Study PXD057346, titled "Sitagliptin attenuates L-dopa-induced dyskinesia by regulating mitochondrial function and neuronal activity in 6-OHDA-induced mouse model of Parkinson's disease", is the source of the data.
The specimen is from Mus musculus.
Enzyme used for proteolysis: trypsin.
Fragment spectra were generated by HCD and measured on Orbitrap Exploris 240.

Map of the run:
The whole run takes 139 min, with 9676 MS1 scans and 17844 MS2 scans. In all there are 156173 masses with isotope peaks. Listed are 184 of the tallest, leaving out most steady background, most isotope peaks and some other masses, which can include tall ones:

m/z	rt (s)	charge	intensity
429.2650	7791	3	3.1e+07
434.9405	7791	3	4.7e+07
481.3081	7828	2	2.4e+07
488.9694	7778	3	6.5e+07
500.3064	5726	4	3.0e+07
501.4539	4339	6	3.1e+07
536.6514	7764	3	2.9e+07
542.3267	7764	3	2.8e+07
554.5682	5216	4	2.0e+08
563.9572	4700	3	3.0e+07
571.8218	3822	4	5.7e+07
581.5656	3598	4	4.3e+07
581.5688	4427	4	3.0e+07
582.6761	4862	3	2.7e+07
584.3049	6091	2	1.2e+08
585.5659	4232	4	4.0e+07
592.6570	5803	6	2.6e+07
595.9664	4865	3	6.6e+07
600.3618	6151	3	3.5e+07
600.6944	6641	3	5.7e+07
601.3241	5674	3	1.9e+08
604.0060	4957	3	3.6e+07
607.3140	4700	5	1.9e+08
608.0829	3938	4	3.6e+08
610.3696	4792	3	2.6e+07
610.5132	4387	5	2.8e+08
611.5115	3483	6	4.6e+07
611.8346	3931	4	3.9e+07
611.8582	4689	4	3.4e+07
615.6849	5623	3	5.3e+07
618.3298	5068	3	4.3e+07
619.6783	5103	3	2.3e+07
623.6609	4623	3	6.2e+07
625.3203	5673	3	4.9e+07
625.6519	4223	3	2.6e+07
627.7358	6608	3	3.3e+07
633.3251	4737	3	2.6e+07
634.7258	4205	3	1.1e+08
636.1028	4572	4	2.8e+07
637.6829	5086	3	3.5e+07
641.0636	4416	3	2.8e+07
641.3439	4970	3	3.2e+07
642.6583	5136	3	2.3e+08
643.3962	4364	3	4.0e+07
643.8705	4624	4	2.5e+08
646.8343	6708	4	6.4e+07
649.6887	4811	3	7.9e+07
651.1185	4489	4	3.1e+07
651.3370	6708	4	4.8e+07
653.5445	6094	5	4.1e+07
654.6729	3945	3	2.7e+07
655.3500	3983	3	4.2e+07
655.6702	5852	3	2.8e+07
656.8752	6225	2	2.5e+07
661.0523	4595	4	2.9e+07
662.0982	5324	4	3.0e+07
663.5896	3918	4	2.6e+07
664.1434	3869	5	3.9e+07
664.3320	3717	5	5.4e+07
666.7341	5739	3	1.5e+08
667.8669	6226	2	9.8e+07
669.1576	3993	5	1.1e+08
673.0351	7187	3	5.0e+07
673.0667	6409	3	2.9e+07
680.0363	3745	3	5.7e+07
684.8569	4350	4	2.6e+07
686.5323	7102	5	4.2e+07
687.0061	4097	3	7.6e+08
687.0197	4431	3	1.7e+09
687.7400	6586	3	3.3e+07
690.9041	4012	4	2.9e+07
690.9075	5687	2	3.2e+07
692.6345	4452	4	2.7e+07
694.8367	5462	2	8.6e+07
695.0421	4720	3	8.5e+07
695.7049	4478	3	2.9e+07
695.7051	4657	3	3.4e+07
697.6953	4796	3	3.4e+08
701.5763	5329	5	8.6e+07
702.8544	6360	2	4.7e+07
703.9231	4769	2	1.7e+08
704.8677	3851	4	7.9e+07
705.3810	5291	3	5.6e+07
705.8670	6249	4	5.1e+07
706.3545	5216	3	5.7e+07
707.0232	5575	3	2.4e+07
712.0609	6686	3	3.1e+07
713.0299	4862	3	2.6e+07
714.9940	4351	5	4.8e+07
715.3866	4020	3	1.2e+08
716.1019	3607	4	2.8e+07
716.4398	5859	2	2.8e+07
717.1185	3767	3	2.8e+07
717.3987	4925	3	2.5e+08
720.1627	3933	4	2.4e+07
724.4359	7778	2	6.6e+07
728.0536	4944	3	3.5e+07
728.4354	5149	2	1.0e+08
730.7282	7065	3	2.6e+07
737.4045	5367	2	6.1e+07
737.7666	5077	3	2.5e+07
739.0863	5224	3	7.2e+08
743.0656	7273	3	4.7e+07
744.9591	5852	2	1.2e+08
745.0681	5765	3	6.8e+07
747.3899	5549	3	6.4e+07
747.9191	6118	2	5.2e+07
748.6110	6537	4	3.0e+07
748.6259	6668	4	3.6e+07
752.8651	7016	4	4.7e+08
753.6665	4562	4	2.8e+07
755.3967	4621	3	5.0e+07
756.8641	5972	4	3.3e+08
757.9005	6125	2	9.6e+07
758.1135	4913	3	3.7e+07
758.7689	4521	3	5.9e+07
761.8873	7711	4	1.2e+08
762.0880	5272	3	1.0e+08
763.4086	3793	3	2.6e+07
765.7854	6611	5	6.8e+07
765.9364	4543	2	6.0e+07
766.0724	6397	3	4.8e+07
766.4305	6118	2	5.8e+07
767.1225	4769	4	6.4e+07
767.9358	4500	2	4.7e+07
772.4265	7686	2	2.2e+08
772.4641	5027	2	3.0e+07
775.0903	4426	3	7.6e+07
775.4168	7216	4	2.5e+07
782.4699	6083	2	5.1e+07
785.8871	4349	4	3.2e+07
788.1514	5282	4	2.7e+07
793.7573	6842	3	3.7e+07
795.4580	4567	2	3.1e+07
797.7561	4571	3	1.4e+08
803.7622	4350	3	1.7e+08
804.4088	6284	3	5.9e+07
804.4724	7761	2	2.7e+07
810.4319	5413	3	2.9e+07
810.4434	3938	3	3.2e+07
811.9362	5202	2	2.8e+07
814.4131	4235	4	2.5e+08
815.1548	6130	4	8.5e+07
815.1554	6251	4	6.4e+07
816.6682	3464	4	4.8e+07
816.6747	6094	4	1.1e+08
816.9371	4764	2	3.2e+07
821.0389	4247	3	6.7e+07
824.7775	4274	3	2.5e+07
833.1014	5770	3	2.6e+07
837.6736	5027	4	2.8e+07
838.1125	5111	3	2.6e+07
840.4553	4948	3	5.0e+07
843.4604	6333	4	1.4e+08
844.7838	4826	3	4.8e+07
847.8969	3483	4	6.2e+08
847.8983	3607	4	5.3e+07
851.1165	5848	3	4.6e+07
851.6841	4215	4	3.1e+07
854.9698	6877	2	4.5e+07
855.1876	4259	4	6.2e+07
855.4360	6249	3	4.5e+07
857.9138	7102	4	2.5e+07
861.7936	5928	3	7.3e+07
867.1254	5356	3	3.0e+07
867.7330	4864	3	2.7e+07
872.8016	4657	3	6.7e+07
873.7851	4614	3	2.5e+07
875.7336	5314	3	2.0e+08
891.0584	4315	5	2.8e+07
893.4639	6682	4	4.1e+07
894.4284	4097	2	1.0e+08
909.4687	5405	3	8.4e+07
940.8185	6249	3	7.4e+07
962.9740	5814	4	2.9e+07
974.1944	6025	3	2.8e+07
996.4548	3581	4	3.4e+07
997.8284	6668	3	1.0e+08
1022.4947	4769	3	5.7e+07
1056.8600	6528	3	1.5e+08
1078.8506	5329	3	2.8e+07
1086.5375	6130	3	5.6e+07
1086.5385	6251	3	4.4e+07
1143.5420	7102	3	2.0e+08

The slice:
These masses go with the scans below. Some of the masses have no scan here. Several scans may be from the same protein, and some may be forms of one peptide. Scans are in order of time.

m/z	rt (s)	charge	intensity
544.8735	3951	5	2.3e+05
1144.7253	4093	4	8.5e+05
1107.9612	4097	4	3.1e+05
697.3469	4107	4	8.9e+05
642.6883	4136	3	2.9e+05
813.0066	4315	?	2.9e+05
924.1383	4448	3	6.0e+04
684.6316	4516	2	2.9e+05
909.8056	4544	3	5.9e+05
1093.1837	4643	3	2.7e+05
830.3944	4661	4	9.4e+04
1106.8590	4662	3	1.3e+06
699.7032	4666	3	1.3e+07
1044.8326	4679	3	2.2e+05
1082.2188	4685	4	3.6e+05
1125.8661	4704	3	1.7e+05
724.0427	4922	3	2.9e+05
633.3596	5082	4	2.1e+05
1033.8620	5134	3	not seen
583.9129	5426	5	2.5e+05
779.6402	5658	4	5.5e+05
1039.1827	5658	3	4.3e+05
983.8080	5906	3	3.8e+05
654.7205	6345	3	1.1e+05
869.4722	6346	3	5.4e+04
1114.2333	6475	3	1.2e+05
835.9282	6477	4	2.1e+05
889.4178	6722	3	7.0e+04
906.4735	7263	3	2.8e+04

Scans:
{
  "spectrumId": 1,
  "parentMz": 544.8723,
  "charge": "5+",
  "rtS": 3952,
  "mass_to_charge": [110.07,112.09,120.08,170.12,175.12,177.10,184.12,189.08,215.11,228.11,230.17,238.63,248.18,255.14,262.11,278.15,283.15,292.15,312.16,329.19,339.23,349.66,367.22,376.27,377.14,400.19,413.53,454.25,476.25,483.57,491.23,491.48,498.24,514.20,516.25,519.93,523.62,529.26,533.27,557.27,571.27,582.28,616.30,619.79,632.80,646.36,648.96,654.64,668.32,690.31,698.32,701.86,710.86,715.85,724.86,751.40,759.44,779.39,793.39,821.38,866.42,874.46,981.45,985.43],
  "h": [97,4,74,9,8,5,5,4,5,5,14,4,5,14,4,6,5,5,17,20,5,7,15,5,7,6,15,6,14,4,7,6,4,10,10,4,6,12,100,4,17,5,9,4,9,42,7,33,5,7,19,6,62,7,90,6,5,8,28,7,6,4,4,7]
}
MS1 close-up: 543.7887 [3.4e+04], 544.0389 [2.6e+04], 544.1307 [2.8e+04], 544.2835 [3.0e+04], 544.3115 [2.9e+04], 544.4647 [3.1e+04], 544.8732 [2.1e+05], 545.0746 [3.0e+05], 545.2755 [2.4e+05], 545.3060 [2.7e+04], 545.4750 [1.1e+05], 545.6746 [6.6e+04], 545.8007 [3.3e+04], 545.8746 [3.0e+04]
Plausible peptides:
1. (tmt)-HSEDTADRPPLHFNDLLGFGPR | 0.99
Peak annotations: y1 175.12, y3 329.19, y4 476.25, y4^2+ 238.63, y5 533.27, y6 646.36, y7 759.44, y8 874.46, b1 367.22, b1^2+ 184.12, b2 454.25, b3^2+ 292.15, b4 698.32, b4^2+ 349.66, b5^2+ 400.19, b7 985.43, b8^2+ 571.27, b9^2+ 619.79, b9^3+ 413.53, b10^2+ 668.32, b11^2+ 724.86, b11^3+ 483.57, b12^2+ 793.39, b12^3+ 529.26, b14^3+ 616.30, b15^2+ 981.45, b15^3+ 654.64, y2-NH3 255.14, y3-NH3 312.16, y5-NH3 516.25, b3-H2O^2+ 283.15, b11-H2O^2+ 715.85, a1 339.23, int. FN 262.11, int. FND 377.14, int. HFND 514.20, H immonium 110.07, R-NH3 immonium 112.09, F immonium 120.08, cleaved tag 230.17

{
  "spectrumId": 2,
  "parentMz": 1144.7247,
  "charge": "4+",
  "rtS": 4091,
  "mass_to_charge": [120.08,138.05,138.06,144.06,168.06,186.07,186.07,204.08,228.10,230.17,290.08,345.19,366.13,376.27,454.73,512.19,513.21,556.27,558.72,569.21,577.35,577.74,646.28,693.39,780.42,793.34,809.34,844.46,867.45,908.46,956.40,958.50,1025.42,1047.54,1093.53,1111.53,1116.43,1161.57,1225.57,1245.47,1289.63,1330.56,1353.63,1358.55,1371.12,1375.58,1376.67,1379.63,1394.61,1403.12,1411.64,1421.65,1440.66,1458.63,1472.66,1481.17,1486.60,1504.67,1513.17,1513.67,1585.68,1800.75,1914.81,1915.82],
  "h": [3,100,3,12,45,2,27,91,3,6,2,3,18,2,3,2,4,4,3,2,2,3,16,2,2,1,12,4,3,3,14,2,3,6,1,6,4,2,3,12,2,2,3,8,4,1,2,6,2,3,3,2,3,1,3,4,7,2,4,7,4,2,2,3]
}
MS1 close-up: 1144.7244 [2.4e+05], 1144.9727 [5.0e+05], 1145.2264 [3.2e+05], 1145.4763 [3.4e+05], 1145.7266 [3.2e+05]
Plausible peptides:
1. (tmt)-DEGDYFC(cam)ELQVSGANPM(ox)SSNK(tmt), glycosylated (about 1753 Da of glycan, composition uncertain), taking the precursor as the M+1 isotope peak | 0.90
Peak annotations: y1 376.27, y3 577.35, y6 908.46, y6^2+ 454.73, b1 345.19, b4 646.28, b5 809.34, b6 956.40, b7 1116.43, b8 1245.47, b11 1585.68, b15 1914.81, y6-CH4SO 844.46, y7-CH4SO 958.50, HexNAc fragment 138.05, HexNAc fragment 144.06, HexNAc-2H2O 168.06, HexNAc-H2O 186.07, HexNAc 204.08, HexHexNAc 366.13, HexHexNAcFuc 512.19, Y0^2+ 1411.64, Y1^2+ 1513.17, int. C(cam)E 290.08, F immonium 120.08, cleaved tag 230.17, Y1^2+ M+1 1513.67, b15 M+1 1915.82

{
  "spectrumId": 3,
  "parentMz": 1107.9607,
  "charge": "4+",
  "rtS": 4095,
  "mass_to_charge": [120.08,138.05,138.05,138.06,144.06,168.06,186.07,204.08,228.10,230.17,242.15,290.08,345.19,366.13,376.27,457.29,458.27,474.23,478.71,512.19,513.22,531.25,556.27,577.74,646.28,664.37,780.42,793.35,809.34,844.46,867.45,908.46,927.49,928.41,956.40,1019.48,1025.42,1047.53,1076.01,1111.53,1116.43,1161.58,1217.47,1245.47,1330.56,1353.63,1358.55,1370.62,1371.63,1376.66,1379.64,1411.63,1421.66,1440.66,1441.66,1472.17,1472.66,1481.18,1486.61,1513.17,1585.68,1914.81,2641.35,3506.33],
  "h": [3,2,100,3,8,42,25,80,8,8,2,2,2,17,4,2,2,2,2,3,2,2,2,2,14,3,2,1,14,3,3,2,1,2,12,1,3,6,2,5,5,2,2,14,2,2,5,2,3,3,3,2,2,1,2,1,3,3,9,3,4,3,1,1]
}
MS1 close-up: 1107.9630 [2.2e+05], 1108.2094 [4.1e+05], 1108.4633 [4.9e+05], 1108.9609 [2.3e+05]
Plausible peptides:
1. (tmt)-DEGDYFC(cam)ELQVSGANPM(ox)SSNK(tmt) with an N-glycan of about 1607 Da, composition not settled | 0.90
Peak annotations: y1 376.27, y4 664.37, y6 908.46, b1 345.19, b2 474.23, b3 531.25, b4 646.28, b5 809.34, b6 956.40, b7 1116.43, b8 1245.47, b9 1358.55, b10 1486.61, b11 1585.68, b15 1914.81, y6-CH4SO 844.46, a6 928.41, a8 1217.47, a9 1330.56, HexNAc fragment 138.05, HexNAc fragment 144.06, HexNAc-2H2O 168.06, HexNAc-H2O 186.07, HexNAc 204.08, HexHexNAc 366.13, HexHexNAcFuc 512.19, Y0^2+ 1411.63, Y1^2+ 1513.17, int. LQ 242.15, int. C(cam)E 290.08, F immonium 120.08, cleaved tag 230.17

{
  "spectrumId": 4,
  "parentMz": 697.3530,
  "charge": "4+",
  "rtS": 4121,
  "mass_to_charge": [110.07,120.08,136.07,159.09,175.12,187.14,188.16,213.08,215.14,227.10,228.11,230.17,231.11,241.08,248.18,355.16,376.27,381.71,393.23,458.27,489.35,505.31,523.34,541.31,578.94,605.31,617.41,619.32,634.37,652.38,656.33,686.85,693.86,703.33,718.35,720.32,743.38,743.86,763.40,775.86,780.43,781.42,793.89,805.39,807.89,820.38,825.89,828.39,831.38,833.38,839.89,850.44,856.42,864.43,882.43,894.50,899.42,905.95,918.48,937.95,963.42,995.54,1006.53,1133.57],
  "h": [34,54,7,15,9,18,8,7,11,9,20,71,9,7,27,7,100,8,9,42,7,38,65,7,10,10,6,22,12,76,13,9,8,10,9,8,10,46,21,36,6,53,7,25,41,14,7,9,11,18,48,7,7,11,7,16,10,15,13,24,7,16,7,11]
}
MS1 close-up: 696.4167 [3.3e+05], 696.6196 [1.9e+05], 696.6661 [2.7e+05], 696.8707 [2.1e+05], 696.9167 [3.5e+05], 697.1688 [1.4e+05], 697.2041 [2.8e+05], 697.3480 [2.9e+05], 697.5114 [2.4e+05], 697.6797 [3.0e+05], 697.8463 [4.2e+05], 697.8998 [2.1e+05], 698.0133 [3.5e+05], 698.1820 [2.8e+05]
Plausible peptides:
1. (tmt)-K(succ)M(ox)DQDK(tmt)DDQITLEEFK(tmt) | 0.90
Peak annotations: y1 376.27, y2 523.34, y3 652.38, y4 781.42, y5 894.50, y6 995.54, b1 458.27, b2 605.31, b5 963.42, b7^2+ 718.35, b8^2+ 775.86, b9^2+ 839.89, y3-H2O 634.37, y4-H2O 763.40, b2-CH4SO 541.31, b3-CH4SO 656.33, b5-CH4SO 899.42, b11-H2O^2+ 937.95, int. IT-CO 187.14, int. IT 215.14, int. DK(tmt)DD 703.33, F immonium 120.08, cleaved tag 230.17

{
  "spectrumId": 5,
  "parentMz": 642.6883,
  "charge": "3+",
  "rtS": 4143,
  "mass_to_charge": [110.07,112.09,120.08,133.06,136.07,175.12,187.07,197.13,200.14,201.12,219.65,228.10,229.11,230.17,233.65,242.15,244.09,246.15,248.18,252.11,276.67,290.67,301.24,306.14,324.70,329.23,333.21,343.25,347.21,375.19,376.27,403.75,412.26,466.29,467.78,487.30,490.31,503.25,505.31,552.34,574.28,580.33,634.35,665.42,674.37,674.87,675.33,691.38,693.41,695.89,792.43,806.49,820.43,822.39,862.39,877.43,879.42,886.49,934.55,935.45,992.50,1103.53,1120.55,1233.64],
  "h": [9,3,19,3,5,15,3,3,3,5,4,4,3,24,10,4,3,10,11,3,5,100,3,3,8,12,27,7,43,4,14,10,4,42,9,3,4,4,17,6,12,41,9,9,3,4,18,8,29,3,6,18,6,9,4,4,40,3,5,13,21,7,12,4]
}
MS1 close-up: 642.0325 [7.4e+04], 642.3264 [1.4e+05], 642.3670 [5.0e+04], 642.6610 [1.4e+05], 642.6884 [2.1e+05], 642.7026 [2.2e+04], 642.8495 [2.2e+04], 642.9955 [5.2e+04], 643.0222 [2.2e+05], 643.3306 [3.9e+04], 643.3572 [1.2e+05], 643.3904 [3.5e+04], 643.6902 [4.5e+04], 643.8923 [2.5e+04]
Plausible peptides:
1. (tmt)-VHNLLQLGFTAQEAR | 0.99
Peak annotations: y1 175.12, y2 246.15, y3 375.19, y4 503.25, y5 574.28, y6 675.33, y7 822.39, y8 879.42, y9 992.50, y10 1120.55, y11 1233.64, b1 329.23, b2 466.29, b2^2+ 233.65, b3 580.33, b3^2+ 290.67, b4 693.41, b4^2+ 347.21, b5 806.49, b5^2+ 403.75, b6 934.55, b6^2+ 467.78, y8-NH3 862.39, y10-NH3 1103.53, a1 301.24, a3 552.34, a4 665.42, int. LQ 242.15, int. HN 252.11, int. GFT 306.14, H immonium 110.07, R-NH3 immonium 112.09, F immonium 120.08, cleaved tag 230.17

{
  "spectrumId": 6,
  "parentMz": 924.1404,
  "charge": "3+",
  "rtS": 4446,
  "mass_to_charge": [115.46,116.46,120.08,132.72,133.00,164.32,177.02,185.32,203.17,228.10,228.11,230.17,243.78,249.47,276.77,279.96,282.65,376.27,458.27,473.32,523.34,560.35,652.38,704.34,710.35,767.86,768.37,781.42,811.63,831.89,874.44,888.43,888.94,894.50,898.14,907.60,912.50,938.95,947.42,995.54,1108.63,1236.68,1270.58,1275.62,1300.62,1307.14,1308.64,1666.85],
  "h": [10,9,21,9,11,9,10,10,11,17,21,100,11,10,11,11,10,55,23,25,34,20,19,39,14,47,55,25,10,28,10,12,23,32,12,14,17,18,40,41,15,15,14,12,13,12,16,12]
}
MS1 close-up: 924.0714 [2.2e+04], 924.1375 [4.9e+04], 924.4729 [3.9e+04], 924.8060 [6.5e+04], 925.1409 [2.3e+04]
Relative to scan 4, this peptide measures about 15.98 Da lighter. Recurring here: that scan's b1, y1, y2, y3, y4, y5 and y6. Shifted by that mass, divided by the ion's charge: that scan's b5 to 947.42, b7^2+ to 710.35, b8^2+ to 767.86, b9^2+ to 831.89.
Plausible peptides:
1. (tmt)-K(succ)MDQDK(tmt)DDQITLEEFK(tmt) | 0.90
Peak annotations: y1 376.27, y2 523.34, y3 652.38, y4 781.42, y5 894.50, y6 995.54, y7 1108.63, y8 1236.68, y11^2+ 912.50, b1 458.27, b3 704.34, b5 947.42, b7^2+ 710.35, b8^2+ 767.86, b9^2+ 831.89, b10^2+ 888.43, b11^2+ 938.95, F immonium 120.08, cleaved tag 230.17, b8^2+ M+1 768.37, b10^2+ M+1 888.94

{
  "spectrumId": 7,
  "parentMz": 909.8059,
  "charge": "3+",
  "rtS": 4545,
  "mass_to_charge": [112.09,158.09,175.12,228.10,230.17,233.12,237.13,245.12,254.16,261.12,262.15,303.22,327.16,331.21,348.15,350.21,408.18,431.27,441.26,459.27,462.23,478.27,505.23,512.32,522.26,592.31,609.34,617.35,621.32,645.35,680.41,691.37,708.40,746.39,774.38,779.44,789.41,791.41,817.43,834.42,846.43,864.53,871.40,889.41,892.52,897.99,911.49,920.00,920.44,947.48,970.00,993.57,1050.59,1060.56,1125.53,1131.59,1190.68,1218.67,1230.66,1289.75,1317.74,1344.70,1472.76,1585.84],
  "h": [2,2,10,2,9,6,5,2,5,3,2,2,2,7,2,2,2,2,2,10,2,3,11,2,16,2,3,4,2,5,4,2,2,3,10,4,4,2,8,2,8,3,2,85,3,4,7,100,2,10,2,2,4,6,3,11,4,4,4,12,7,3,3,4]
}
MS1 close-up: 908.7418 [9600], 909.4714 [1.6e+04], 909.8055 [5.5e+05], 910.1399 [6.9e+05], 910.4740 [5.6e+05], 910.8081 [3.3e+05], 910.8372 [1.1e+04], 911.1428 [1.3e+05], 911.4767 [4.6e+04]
Plausible peptides:
1. (tmt)-TQWEDPRLQNVAITGPAVPYSR | 0.99
Peak annotations: y1 175.12, y2 262.15, y4 522.26, y5 621.32, y7 789.41, y8 846.43, y9 947.48, y10 1060.56, y11 1131.59, y12 1230.66, y13 1344.70, y14 1472.76, y15 1585.84, y17^2+ 920.00, b1 331.21, b2 459.27, b3 645.35, b4 774.38, b5 889.41, b12^2+ 834.42, b15^2+ 970.00, y1-NH3 158.09, y2-NH3 245.12, y3-NH3 408.18, y4-NH3 505.23, y17-NH3^2+ 911.49, b2-H2O 441.26, b5-H2O 871.40, b7-NH3 1125.53, a1 303.22, a2 431.27, a3 617.35, a4 746.39, int. PY-CO 233.12, int. PR 254.16, int. PY 261.12, int. TGPA 327.16, int. PYS 348.15, int. PRLQN 609.34, int. PRLQNV 708.40, R-NH3 immonium 112.09, cleaved tag 230.17

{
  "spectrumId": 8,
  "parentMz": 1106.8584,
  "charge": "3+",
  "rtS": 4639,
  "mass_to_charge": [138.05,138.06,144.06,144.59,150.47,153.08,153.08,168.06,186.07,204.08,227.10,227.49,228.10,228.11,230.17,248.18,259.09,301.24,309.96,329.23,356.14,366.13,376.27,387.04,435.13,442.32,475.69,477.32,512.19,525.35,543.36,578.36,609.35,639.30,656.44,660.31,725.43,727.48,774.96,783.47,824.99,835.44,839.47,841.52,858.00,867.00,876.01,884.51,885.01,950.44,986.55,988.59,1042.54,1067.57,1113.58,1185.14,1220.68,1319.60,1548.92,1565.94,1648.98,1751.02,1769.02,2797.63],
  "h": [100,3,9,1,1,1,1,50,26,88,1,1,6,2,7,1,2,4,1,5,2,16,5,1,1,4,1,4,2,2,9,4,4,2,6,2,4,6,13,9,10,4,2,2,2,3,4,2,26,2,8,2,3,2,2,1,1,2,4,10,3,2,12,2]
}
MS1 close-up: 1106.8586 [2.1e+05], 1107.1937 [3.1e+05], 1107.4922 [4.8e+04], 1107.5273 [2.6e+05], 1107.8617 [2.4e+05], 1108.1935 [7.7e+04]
Plausible peptides:
1. (tmt)-VLTLANFTTK(tmt) with an N-glycan of about 1753 Da, composition not settled | 0.90
Peak annotations: y1 376.27, y2 477.32, y3 578.36, y4 725.43, y5 839.47, b1 329.23, b2 442.32, b3 543.36, b4 656.44, b5 727.48, b6 841.52, b7 988.59, b3-H2O 525.35, a1 301.24, HexNAc fragment 138.05, HexNAc fragment 144.06, HexNAc-2H2O 168.06, HexNAc-H2O 186.07, HexNAc 204.08, HexHexNAc 366.13, HexHexNAcFuc 512.19, Y0^2+ 783.47, Y1^2+ 885.01, Y2^2+ 986.55, Y3^2+ 1067.57, Y0 1565.94, Y1 1769.02, cleaved tag 230.17

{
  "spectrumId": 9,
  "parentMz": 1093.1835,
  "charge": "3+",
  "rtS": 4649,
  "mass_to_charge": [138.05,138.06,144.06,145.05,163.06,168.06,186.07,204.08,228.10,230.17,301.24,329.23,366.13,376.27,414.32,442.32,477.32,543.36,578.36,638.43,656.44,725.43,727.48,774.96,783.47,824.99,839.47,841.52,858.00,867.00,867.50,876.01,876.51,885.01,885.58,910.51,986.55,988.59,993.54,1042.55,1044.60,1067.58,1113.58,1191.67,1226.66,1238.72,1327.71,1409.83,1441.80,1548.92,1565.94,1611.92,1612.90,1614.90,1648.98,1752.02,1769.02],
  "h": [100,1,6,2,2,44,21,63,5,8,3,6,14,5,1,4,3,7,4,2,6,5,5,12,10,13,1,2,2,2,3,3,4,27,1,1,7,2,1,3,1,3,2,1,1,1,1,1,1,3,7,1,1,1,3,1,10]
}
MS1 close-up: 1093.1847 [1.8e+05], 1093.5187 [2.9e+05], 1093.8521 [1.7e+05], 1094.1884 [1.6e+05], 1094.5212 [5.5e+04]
Plausible peptides:
1. (tmt)-VLTLANFTTK(tmt) plus an N-glycan near 1712 Da; its composition is open | 0.90
Peak annotations: y1 376.27, y2 477.32, y3 578.36, y4 725.43, y5 839.47, y6 910.51, b1 329.23, b2 442.32, b3 543.36, b4 656.44, b5 727.48, b6 841.52, b7 988.59, b4-H2O 638.43, a1 301.24, a2 414.32, HexNAc fragment 138.05, HexNAc fragment 144.06, HexNAc-2H2O 168.06, HexNAc-H2O 186.07, HexNAc 204.08, HexHexNAc 366.13, Y0^2+ 783.47, Y1^2+ 885.01, Y2^2+ 986.55, Y3^2+ 1067.58, Y0 1565.94, Y1 1769.02, cleaved tag 230.17

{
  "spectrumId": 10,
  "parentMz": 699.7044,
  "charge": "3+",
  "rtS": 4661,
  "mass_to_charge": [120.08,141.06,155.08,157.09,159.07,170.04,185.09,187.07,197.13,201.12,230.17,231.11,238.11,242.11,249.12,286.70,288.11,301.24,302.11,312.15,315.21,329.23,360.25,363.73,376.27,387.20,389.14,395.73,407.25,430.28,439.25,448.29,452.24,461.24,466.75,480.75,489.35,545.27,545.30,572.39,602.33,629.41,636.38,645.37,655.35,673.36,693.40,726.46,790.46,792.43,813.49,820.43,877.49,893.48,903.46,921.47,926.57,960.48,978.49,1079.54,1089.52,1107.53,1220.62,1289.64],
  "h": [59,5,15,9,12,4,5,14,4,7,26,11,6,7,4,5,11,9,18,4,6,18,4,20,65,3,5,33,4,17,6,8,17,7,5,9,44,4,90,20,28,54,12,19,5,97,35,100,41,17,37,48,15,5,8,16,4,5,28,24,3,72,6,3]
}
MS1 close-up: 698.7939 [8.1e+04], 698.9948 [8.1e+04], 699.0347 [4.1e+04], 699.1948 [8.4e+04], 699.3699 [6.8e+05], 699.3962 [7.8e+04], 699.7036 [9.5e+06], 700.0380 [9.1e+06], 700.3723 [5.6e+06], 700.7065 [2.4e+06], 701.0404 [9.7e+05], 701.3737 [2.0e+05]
Plausible peptides: no reliable match

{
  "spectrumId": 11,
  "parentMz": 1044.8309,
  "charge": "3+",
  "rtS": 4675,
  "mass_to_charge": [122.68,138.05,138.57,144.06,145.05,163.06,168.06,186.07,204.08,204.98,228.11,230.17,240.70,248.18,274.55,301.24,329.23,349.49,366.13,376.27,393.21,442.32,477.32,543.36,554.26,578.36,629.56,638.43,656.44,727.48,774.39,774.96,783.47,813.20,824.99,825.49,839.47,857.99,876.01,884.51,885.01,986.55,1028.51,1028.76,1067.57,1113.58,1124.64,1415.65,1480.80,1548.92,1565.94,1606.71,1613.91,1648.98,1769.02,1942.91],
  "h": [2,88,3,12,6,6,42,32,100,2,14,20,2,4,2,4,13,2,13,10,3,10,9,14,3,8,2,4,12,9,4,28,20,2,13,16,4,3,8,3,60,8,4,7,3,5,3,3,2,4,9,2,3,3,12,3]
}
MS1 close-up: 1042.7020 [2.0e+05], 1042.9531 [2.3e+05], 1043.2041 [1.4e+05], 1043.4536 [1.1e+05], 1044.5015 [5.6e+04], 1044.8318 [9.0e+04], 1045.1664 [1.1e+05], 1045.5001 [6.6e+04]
Plausible peptides:
1. (tmt)-VLTLANFTTK(tmt), glycosylated (about 1566 Da of glycan, composition uncertain), taking the precursor as the M+1 isotope peak | 0.90
Peak annotations: y1 376.27, y2 477.32, y3 578.36, y5 839.47, y8 1124.64, b1 329.23, b2 442.32, b3 543.36, b4 656.44, b5 727.48, b4-H2O 638.43, a1 301.24, HexNAc fragment 138.05, HexNAc fragment 144.06, HexNAc-2H2O 168.06, HexNAc-H2O 186.07, HexNAc 204.08, HexHexNAc 366.13, Y0^2+ 783.47, Y1^2+ 885.01, Y2^2+ 986.55, Y0 1565.94, Y1 1769.02, cleaved tag 230.17

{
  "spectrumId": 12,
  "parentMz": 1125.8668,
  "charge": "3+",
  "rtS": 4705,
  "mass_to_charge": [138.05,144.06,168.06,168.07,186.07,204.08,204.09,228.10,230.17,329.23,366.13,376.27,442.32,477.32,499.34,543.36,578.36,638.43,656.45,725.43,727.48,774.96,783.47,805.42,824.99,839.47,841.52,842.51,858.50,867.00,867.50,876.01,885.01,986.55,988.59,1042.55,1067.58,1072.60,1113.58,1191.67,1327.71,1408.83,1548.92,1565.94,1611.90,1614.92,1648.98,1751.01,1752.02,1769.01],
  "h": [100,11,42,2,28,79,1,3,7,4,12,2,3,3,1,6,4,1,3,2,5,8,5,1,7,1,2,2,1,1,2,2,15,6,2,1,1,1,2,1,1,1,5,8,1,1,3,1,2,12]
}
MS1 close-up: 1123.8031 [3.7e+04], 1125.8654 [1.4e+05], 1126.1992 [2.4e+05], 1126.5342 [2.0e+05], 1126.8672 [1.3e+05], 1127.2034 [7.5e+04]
Plausible peptides:
1. (tmt)-VLTLANFTTK(tmt) with an N-glycan of about 1810 Da, composition not settled | 0.90
Peak annotations: y1 376.27, y2 477.32, y3 578.36, y4 725.43, y5 839.47, b1 329.23, b2 442.32, b3 543.36, b4 656.45, b5 727.48, b6 841.52, b7 988.59, b4-H2O 638.43, HexNAc fragment 138.05, HexNAc fragment 144.06, HexNAc-2H2O 168.06, HexNAc-H2O 186.07, HexHexNAc 366.13, Y0^2+ 783.47, Y1^2+ 885.01, Y2^2+ 986.55, Y3^2+ 1067.58, Y0 1565.94, Y1 1769.01, cleaved tag 230.17

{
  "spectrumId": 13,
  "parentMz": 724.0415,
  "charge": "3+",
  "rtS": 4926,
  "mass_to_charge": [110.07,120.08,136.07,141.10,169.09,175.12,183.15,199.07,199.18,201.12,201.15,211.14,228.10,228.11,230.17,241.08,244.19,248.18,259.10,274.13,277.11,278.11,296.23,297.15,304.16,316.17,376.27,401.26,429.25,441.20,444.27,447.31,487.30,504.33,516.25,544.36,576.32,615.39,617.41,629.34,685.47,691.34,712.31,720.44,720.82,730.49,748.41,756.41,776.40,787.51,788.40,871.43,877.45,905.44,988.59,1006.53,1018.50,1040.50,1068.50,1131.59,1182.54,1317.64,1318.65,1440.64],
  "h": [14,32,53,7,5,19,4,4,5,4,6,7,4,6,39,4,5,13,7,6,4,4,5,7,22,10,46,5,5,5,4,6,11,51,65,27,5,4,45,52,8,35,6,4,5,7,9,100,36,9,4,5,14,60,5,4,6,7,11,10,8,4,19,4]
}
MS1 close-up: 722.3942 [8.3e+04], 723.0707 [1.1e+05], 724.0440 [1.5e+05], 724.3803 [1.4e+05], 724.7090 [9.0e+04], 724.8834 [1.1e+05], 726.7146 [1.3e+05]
Plausible peptides:
1. (tmt)-GNDIFEYNSNGLLQK(tmt) | 0.90
Peak annotations: y1 376.27, y2 504.33, y3 617.41, y4 730.49, y5 787.51, y7 988.59, b3 516.25, b4 629.34, b5 776.40, b6 905.44, b7 1068.50, b8 1182.54, b11 1440.64, y2-NH3 487.30, a5 748.41, a6 877.45, a7 1040.50, int. SNG 259.10, int. FE 277.11, int. YN 278.11, F immonium 120.08, Y immonium 136.07, cleaved tag 230.17

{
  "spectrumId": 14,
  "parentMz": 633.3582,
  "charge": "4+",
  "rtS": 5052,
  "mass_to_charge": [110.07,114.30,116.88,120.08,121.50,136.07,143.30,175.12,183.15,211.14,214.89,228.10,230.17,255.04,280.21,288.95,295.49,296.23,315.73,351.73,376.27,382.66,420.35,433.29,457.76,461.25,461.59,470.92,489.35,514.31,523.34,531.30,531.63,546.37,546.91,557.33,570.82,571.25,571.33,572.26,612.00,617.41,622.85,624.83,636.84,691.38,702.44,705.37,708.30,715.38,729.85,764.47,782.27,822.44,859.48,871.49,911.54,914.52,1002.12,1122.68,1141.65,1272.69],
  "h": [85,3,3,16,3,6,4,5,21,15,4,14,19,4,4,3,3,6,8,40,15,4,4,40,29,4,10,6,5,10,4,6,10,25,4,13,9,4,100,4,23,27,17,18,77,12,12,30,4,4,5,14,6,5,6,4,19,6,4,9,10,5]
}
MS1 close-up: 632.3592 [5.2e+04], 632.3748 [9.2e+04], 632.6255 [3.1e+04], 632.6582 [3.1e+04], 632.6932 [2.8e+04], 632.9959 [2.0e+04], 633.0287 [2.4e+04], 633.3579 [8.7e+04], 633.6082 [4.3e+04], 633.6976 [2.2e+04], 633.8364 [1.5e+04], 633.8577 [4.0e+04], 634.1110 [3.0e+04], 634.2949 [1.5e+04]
Plausible peptides:
1. (tmt)-K(tmt)DPDINMHPLFFALGK(tmt) | 0.99
Peak annotations: y1 376.27, y2 433.29, y3 546.37, y4 617.41, y5 764.47, y6 911.54, b2 702.44, b2^2+ 351.73, b4 914.52, b4^2+ 457.76, b5^2+ 514.31, b6 1141.65, b6^2+ 571.33, b7 1272.69, b7^2+ 636.84, b8^2+ 705.37, int. PL-CO 183.15, int. PL 211.14, int. PDINM 571.25, int. PDINMH 708.30, H immonium 110.07, F immonium 120.08, cleaved tag 230.17

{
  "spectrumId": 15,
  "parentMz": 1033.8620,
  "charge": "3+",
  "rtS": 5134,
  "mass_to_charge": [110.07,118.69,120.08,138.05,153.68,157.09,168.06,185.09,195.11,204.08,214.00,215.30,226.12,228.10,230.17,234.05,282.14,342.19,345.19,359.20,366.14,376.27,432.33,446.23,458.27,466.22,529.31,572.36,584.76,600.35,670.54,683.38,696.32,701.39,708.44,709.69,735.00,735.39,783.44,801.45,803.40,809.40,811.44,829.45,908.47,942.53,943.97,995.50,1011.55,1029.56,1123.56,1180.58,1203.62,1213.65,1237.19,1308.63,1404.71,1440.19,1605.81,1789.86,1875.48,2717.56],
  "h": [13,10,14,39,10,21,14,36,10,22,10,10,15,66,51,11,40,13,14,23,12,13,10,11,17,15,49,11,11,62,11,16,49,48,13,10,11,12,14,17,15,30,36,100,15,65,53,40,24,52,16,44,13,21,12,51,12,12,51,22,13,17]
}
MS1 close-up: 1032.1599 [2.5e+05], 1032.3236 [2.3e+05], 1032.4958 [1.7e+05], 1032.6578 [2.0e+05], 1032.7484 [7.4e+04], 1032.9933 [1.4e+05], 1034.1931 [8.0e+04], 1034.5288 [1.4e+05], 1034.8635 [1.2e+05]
Plausible peptides:
1. (tmt)-DLAATQISPSPPSPSIQGQSVLSYSPSR | 0.99
Peak annotations: y3 359.20, y4 446.23, y6 696.32, y7 809.40, y8 908.47, y9 995.50, y10 1123.56, y11 1180.58, y12 1308.63, y15 1605.81, y15^2+ 803.40, y17 1789.86, y18^2+ 943.97, b1 345.19, b2 458.27, b3 529.31, b4 600.35, b5 701.39, b6 829.45, b7 942.53, b8 1029.56, b10 1213.65, b5-H2O 683.38, b6-H2O 811.44, b8-H2O 1011.55, a6 801.45, int. SP-CO 157.09, int. SP 185.09, int. PP 195.11, int. PSP 282.14, int. PSPPS 466.22, cleaved tag 230.17

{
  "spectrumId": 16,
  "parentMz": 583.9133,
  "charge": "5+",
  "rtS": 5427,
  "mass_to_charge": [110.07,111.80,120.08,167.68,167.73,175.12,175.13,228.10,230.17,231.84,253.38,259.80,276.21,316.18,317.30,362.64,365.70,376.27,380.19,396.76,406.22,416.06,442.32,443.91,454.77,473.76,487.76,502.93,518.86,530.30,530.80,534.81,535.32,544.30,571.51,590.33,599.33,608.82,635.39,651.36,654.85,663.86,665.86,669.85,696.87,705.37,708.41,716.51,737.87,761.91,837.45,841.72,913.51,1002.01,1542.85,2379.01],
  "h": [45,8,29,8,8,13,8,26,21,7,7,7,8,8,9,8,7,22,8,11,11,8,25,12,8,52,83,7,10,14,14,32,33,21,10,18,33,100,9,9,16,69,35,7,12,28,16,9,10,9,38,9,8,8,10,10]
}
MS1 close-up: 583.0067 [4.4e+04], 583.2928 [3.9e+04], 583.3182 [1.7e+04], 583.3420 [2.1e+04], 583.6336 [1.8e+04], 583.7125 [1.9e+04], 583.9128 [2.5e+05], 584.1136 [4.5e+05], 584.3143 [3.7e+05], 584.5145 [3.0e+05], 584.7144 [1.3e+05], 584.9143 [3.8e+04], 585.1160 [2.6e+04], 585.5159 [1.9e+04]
Plausible peptides:
1. (tmt)-VLHEEHIELLM(ox)EEFEFLK(tmt)R | 0.99
Peak annotations: y1 175.12, y4^2+ 396.76, y6^2+ 534.81, y7^2+ 599.33, y8^2+ 663.86, b2 442.32, b4 708.41, b5 837.45, b6^2+ 487.76, b7^2+ 544.30, b8^2+ 608.82, b8^3+ 406.22, b9^3+ 443.91, y7-H2O^2+ 590.33, y8-H2O^2+ 654.85, int. LHE 380.19, H immonium 110.07, F immonium 120.08, cleaved tag 230.17, y6^2+ M+1 535.32

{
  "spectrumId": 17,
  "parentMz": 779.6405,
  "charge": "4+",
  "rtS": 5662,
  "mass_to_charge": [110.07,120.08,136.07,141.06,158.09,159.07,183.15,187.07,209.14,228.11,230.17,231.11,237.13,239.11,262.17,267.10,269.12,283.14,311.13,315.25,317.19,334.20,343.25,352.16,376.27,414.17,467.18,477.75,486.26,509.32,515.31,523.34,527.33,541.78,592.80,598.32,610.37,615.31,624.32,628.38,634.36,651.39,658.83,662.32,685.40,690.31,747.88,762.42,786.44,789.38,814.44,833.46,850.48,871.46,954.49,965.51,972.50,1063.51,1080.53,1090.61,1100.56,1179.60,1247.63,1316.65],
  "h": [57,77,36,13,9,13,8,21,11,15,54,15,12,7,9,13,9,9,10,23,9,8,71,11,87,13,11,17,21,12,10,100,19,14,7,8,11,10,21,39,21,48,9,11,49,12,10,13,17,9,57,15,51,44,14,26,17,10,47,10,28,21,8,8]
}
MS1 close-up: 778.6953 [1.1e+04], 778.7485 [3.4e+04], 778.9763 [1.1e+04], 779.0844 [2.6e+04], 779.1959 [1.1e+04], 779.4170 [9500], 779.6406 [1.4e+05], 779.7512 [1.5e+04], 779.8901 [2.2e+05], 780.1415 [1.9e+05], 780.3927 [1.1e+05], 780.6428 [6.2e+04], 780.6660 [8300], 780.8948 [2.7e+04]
Plausible peptides:
1. (tmt)-LPSTGEGTQFYLFEHVDN(deam)AQQFK(tmt) | 0.98
Peak annotations: y1 376.27, y2 523.34, y2^2+ 262.17, y3 651.39, y5 850.48, y6 965.51, y7 1080.53, y8 1179.60, y9 1316.65, y9^2+ 658.83, b1 343.25, b3 527.33, b4 628.38, b5 685.40, b6 814.44, b7 871.46, b8 972.50, b9 1100.56, b10 1247.63, y3-NH3 634.36, y4-NH3 762.42, y5-NH3 833.46, y7-NH3 1063.51, b3-H2O 509.32, b4-H2O 610.37, b8-H2O 954.49, a1 315.25, a6 786.44, int. TG-H2O 141.06, int. TG 159.07, int. GE 187.07, int. HV-CO 209.14, int. HV 237.13, int. EH-CO 239.11, int. EH 267.10, int. FY-CO 283.14, int. FY 311.13, int. HVD 352.16, int. FEH 414.17, int. HVDN(deam) 467.18, H immonium 110.07, F immonium 120.08, Y immonium 136.07, cleaved tag 230.17

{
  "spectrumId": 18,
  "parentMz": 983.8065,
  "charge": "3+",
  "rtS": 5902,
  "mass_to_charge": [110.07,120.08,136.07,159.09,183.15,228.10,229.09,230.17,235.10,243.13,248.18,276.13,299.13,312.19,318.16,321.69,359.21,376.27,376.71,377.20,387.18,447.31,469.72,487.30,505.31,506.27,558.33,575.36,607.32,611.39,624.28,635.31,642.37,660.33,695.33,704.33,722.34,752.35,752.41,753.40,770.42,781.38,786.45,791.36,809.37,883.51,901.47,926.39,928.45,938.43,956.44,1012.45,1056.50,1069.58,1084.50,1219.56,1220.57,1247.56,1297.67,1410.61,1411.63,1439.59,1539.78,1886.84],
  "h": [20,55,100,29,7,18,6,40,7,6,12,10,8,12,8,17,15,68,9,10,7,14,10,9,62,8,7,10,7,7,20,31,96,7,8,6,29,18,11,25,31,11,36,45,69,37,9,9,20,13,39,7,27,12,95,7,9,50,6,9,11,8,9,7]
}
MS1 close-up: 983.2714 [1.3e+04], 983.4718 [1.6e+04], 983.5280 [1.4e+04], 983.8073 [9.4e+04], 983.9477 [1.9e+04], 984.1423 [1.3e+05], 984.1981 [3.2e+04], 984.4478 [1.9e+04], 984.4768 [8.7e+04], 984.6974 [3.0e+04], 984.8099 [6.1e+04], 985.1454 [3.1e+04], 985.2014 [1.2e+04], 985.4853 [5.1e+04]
Plausible peptides:
1. (tmt)-EFESSFQYYLENNWLQHEK(tmt) | 0.99
Peak annotations: y1 376.27, y2 505.31, y3 642.37, y3^2+ 321.69, y4 770.42, y5 883.51, y6 1069.58, y8 1297.67, y10 1539.78, b1 359.21, b2 506.27, b3 635.31, b4 722.34, b5 809.37, b6 956.44, b7 1084.50, b8 1247.56, b9 1410.61, y2-H2O 487.30, y4-H2O 752.41, y4-NH3 753.40, y4-H2O^2+ 376.71, y4-NH3^2+ 377.20, b4-H2O 704.33, b5-H2O 791.36, b6-H2O 938.43, a3 607.32, a5 781.38, a6 928.45, a7 1056.50, a8 1219.56, int. NN 229.09, int. SF 235.10, int. LE 243.13, int. FQ 276.13, H immonium 110.07, F immonium 120.08, Y immonium 136.07, W immonium 159.09, cleaved tag 230.17, a8 M+1 1220.57

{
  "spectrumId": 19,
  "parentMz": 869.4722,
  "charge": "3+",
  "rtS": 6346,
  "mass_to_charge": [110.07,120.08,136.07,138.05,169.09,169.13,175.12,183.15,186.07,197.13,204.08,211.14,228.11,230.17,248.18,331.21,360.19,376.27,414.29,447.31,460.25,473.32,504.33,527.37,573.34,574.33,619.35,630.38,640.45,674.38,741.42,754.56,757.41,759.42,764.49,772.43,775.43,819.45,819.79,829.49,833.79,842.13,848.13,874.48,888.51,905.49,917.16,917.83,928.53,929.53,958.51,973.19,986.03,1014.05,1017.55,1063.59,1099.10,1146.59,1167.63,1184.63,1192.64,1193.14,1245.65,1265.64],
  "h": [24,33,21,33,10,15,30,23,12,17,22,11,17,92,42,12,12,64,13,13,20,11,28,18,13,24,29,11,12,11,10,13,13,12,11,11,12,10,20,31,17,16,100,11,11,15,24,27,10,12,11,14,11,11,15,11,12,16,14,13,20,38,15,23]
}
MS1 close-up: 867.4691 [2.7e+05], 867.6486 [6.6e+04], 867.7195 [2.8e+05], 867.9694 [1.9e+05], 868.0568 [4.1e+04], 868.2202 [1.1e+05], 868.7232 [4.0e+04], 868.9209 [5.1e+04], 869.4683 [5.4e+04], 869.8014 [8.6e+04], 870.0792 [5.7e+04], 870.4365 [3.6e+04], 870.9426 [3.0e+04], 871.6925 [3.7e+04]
Plausible peptides:
1. (tmt)-TELTTLEEVLSVRM(ox)ELVAATR | 0.99
Peak annotations: y1 175.12, y6 630.38, y7 759.42, b1 331.21, b2 460.25, b3 573.34, b4 674.38, b5 775.43, b6 888.51, b7 1017.55, b8 1146.59, b9 1245.65, b5-H2O 757.41, precursor-CH4SO^3+ 848.13, cleaved tag 230.17

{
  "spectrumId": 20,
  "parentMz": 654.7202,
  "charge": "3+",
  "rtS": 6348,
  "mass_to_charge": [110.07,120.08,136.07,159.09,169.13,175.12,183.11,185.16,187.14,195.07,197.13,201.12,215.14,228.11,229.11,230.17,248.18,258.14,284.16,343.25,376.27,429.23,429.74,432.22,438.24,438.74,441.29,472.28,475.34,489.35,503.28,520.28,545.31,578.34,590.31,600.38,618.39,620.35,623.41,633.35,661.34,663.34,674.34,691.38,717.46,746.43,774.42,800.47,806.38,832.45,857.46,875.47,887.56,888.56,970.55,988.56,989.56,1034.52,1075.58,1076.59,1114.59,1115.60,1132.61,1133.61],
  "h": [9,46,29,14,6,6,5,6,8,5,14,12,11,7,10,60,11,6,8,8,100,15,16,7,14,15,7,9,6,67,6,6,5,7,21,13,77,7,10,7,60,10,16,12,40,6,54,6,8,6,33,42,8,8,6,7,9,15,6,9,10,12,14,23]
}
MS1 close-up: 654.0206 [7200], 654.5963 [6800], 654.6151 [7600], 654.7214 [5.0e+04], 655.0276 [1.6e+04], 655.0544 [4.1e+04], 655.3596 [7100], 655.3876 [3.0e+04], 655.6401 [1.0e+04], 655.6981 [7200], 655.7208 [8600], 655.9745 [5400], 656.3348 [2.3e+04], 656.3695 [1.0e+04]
Plausible peptides:
1. (tmt)-LC(cam)SALTLSGLVEIK(tmt) | 0.99
Peak annotations: y1 376.27, y2 489.35, y3 618.39, y4 717.46, y6 887.56, b1 343.25, b2 503.28, b3 590.31, b4 661.34, b5 774.42, b6 875.47, b7 988.56, b8 1075.58, b9 1132.61, y3-H2O 600.38, b6-H2O 857.46, b7-H2O 970.55, b9-H2O 1114.59, a4 633.35, a5 746.43, int. LS-H2O 183.11, int. LT-CO 187.14, int. LT-H2O 197.13, int. LS 201.12, int. LT 215.14, int. VE 229.11, int. LSG 258.14, cleaved tag 230.17, y6 M+1 888.56, b7 M+1 989.56, b9-H2O M+1 1115.60

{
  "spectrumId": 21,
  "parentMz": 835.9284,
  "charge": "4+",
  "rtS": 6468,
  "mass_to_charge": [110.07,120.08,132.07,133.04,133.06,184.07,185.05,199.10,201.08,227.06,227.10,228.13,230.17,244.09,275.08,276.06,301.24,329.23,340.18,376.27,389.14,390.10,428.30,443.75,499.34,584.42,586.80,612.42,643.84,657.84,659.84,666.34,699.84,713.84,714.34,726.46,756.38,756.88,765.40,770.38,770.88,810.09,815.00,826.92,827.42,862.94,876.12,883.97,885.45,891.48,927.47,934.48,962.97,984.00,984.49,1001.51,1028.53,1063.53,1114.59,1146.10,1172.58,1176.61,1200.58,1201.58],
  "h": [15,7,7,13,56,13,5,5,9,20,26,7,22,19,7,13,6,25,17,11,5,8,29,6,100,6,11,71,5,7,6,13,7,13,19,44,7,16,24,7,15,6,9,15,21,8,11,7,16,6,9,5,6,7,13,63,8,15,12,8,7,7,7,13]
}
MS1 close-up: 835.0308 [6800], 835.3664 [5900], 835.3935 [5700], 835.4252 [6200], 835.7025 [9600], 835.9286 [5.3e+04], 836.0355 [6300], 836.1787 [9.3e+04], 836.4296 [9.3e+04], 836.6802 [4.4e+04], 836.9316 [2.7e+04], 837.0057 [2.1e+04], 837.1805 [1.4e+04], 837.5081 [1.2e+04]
Plausible peptides:
1. (tmt)-VVALNC(cam)DLIGDAFWK(tmt)EHPEILAEEN | 0.90
Peak annotations: y1 133.06, b1 329.23, b2 428.30, b3 499.34, b4 612.42, b5 726.46, b7 1001.51, b8 1114.59, y2-H2O 244.09, y14-NH3^2+ 962.97, b7-NH3 984.49, a1 301.24, a4 584.42, int. PE-CO 199.10, int. AE 201.08, int. PE 227.10, int. LN 228.13, int. NC(cam) 275.08, int. C(cam)D 276.06, int. PEI 340.18, int. C(cam)DL 389.14, int. NC(cam)D 390.10, H immonium 110.07, F immonium 120.08, C(cam) immonium 133.04, cleaved tag 230.17

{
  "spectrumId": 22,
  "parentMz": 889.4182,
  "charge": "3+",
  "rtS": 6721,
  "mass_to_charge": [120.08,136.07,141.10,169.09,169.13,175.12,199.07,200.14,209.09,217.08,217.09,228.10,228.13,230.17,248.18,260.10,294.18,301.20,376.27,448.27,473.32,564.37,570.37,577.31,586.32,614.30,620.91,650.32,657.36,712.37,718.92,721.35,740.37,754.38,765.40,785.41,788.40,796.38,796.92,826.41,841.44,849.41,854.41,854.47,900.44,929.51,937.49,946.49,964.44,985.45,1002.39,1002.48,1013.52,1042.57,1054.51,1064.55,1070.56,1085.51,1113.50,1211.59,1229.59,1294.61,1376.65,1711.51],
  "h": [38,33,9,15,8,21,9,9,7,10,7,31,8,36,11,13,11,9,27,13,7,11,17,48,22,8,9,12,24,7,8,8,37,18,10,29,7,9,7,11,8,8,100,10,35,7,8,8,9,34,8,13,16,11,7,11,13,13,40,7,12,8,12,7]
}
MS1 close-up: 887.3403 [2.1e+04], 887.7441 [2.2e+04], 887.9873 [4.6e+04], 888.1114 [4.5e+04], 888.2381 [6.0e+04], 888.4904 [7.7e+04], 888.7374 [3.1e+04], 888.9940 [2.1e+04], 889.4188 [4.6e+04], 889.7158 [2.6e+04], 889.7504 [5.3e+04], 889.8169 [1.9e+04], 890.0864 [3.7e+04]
Plausible peptides:
1. (tmt)-AFEYNMQIFSELDQAGSM(ox)LAR | 0.99
Peak annotations: y1 175.12, y6 650.32, y7 721.35, y8 849.41, y9 964.44, b1 301.20, b2 448.27, b3 577.31, b4 740.37, b5 854.41, b6 985.45, b7 1113.50, y6-CH4SO 586.32, y7-CH4SO 657.36, y8-CH4SO 785.41, y9-CH4SO 900.44, y10-CH4SO 1013.52, y12-CH4SO 1229.59, y13-CH4SO 1376.65, a4 712.37, a5 826.41, a7 1085.51, F immonium 120.08, Y immonium 136.07, cleaved tag 230.17

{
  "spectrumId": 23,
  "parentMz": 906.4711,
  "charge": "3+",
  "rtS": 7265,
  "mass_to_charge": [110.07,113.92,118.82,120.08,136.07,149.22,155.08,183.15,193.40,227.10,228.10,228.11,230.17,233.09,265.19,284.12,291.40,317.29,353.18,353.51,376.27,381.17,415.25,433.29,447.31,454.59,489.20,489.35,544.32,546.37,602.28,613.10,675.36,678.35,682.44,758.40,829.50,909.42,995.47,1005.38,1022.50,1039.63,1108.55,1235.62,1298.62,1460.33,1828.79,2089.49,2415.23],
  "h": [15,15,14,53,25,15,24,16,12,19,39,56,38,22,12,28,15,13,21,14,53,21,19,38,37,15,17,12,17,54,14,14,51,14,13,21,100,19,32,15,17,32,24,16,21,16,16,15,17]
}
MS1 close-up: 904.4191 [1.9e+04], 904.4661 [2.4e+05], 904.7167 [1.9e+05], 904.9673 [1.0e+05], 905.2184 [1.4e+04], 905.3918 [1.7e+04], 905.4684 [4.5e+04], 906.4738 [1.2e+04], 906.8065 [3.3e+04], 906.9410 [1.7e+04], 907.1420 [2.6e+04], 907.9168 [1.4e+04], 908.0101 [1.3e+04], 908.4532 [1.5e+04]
Plausible peptides:
1. (tmt)-SNLMM(ox)SLFEPGPEPLPWLGK(tmt) | 0.98
Peak annotations: y1 376.27, y2 433.29, y3 546.37, y5 829.50, y5^2+ 415.25, y7 1039.63, b3 544.32, b4 675.36, b6 909.42, b7 1022.50, b9 1298.62, b5-CH4SO 758.40, int. EPG 284.12, int. EPGP 381.17, F immonium 120.08, cleaved tag 230.17

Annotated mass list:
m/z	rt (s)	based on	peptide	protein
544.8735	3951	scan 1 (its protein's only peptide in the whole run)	(tmt)-HSEDTADRPPLHFNDLLGFGPR	Cyp2d22 (rests on one peptide)
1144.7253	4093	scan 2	(tmt)-DEGDYFC(cam)ELQVSGANPM(ox)SSNK(tmt) with an N-glycan of about 1753 Da, composition not settled, taking the precursor as the M+1 isotope peak	Thy1
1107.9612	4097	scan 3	(tmt)-DEGDYFC(cam)ELQVSGANPM(ox)SSNK(tmt) plus an N-glycan near 1607 Da; its composition is open	Thy1
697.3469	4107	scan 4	(tmt)-K(succ)M(ox)DQDK(tmt)DDQITLEEFK(tmt)	Hpcal4
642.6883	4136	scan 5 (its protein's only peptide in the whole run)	(tmt)-VHNLLQLGFTAQEAR	Nub1 (rests on one peptide)
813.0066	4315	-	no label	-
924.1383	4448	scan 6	(tmt)-K(succ)MDQDK(tmt)DDQITLEEFK(tmt)	Hpcal4
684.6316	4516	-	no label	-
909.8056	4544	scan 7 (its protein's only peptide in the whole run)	(tmt)-TQWEDPRLQNVAITGPAVPYSR	Nedd4 (rests on one peptide)
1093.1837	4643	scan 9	(tmt)-VLTLANFTTK(tmt) with an N-glycan of about 1712 Da, composition not settled	Thy1
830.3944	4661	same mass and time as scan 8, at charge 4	(tmt)-VLTLANFTTK(tmt) carrying about 1753 Da of N-glycan of unsettled composition	Thy1
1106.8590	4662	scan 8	(tmt)-VLTLANFTTK(tmt) with an N-glycan of about 1753 Da, composition not settled	Thy1
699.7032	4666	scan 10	no label	-
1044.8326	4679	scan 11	(tmt)-VLTLANFTTK(tmt) plus an N-glycan near 1566 Da; its composition is open, taking the precursor as the M+1 isotope peak	Thy1
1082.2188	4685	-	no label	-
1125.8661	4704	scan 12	(tmt)-VLTLANFTTK(tmt) carrying about 1810 Da of N-glycan of unsettled composition	Thy1
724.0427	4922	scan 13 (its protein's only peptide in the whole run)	(tmt)-GNDIFEYNSNGLLQK(tmt)	Tenm1 (rests on one peptide)
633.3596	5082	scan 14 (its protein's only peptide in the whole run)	(tmt)-K(tmt)DPDINMHPLFFALGK(tmt)	Fads1 (rests on one peptide)
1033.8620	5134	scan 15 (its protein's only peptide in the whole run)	(tmt)-DLAATQISPSPPSPSIQGQSVLSYSPSR	Tmem209 (rests on one peptide)
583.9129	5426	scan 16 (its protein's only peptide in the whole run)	(tmt)-VLHEEHIELLM(ox)EEFEFLK(tmt)R	Blvra (rests on one peptide)
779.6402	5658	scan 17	(tmt)-LPSTGEGTQFYLFEHVDN(deam)AQQFK(tmt)	Hmox2
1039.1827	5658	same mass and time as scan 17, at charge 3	(tmt)-LPSTGEGTQFYLFEHVDN(deam)AQQFK(tmt)	Hmox2
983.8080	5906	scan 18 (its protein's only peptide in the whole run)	(tmt)-EFESSFQYYLENNWLQHEK(tmt)	Dap3 (rests on one peptide)
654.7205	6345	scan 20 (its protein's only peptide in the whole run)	(tmt)-LC(cam)SALTLSGLVEIK(tmt)	Ciapin1 (rests on one peptide)
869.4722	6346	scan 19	(tmt)-TELTTLEEVLSVRM(ox)ELVAATR	Ttyh1
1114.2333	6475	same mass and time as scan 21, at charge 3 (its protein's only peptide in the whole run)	(tmt)-VVALNC(cam)DLIGDAFWK(tmt)EHPEILAEEN	Thg1l (rests on one peptide)
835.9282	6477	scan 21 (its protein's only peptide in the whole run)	(tmt)-VVALNC(cam)DLIGDAFWK(tmt)EHPEILAEEN	Thg1l (rests on one peptide)
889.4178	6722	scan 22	(tmt)-AFEYNMQIFSELDQAGSM(ox)LAR	Hmox2
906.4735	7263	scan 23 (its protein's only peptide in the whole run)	(tmt)-SNLMM(ox)SLFEPGPEPLPWLGK(tmt)	Ints14 (rests on one peptide)

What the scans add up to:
- Scans 2, 3, 8, 9, 11 and 12: 2 peptides of Thy-1 membrane glycoprotein (Thy1, P01831). These scans cover residues 89-119 of its 162 residues.
- Scans 17 and 22: 2 peptides of Heme oxygenase 2 (Hmox2, O70252). These scans cover residues 176-198 and 225-245 of its 315 residues.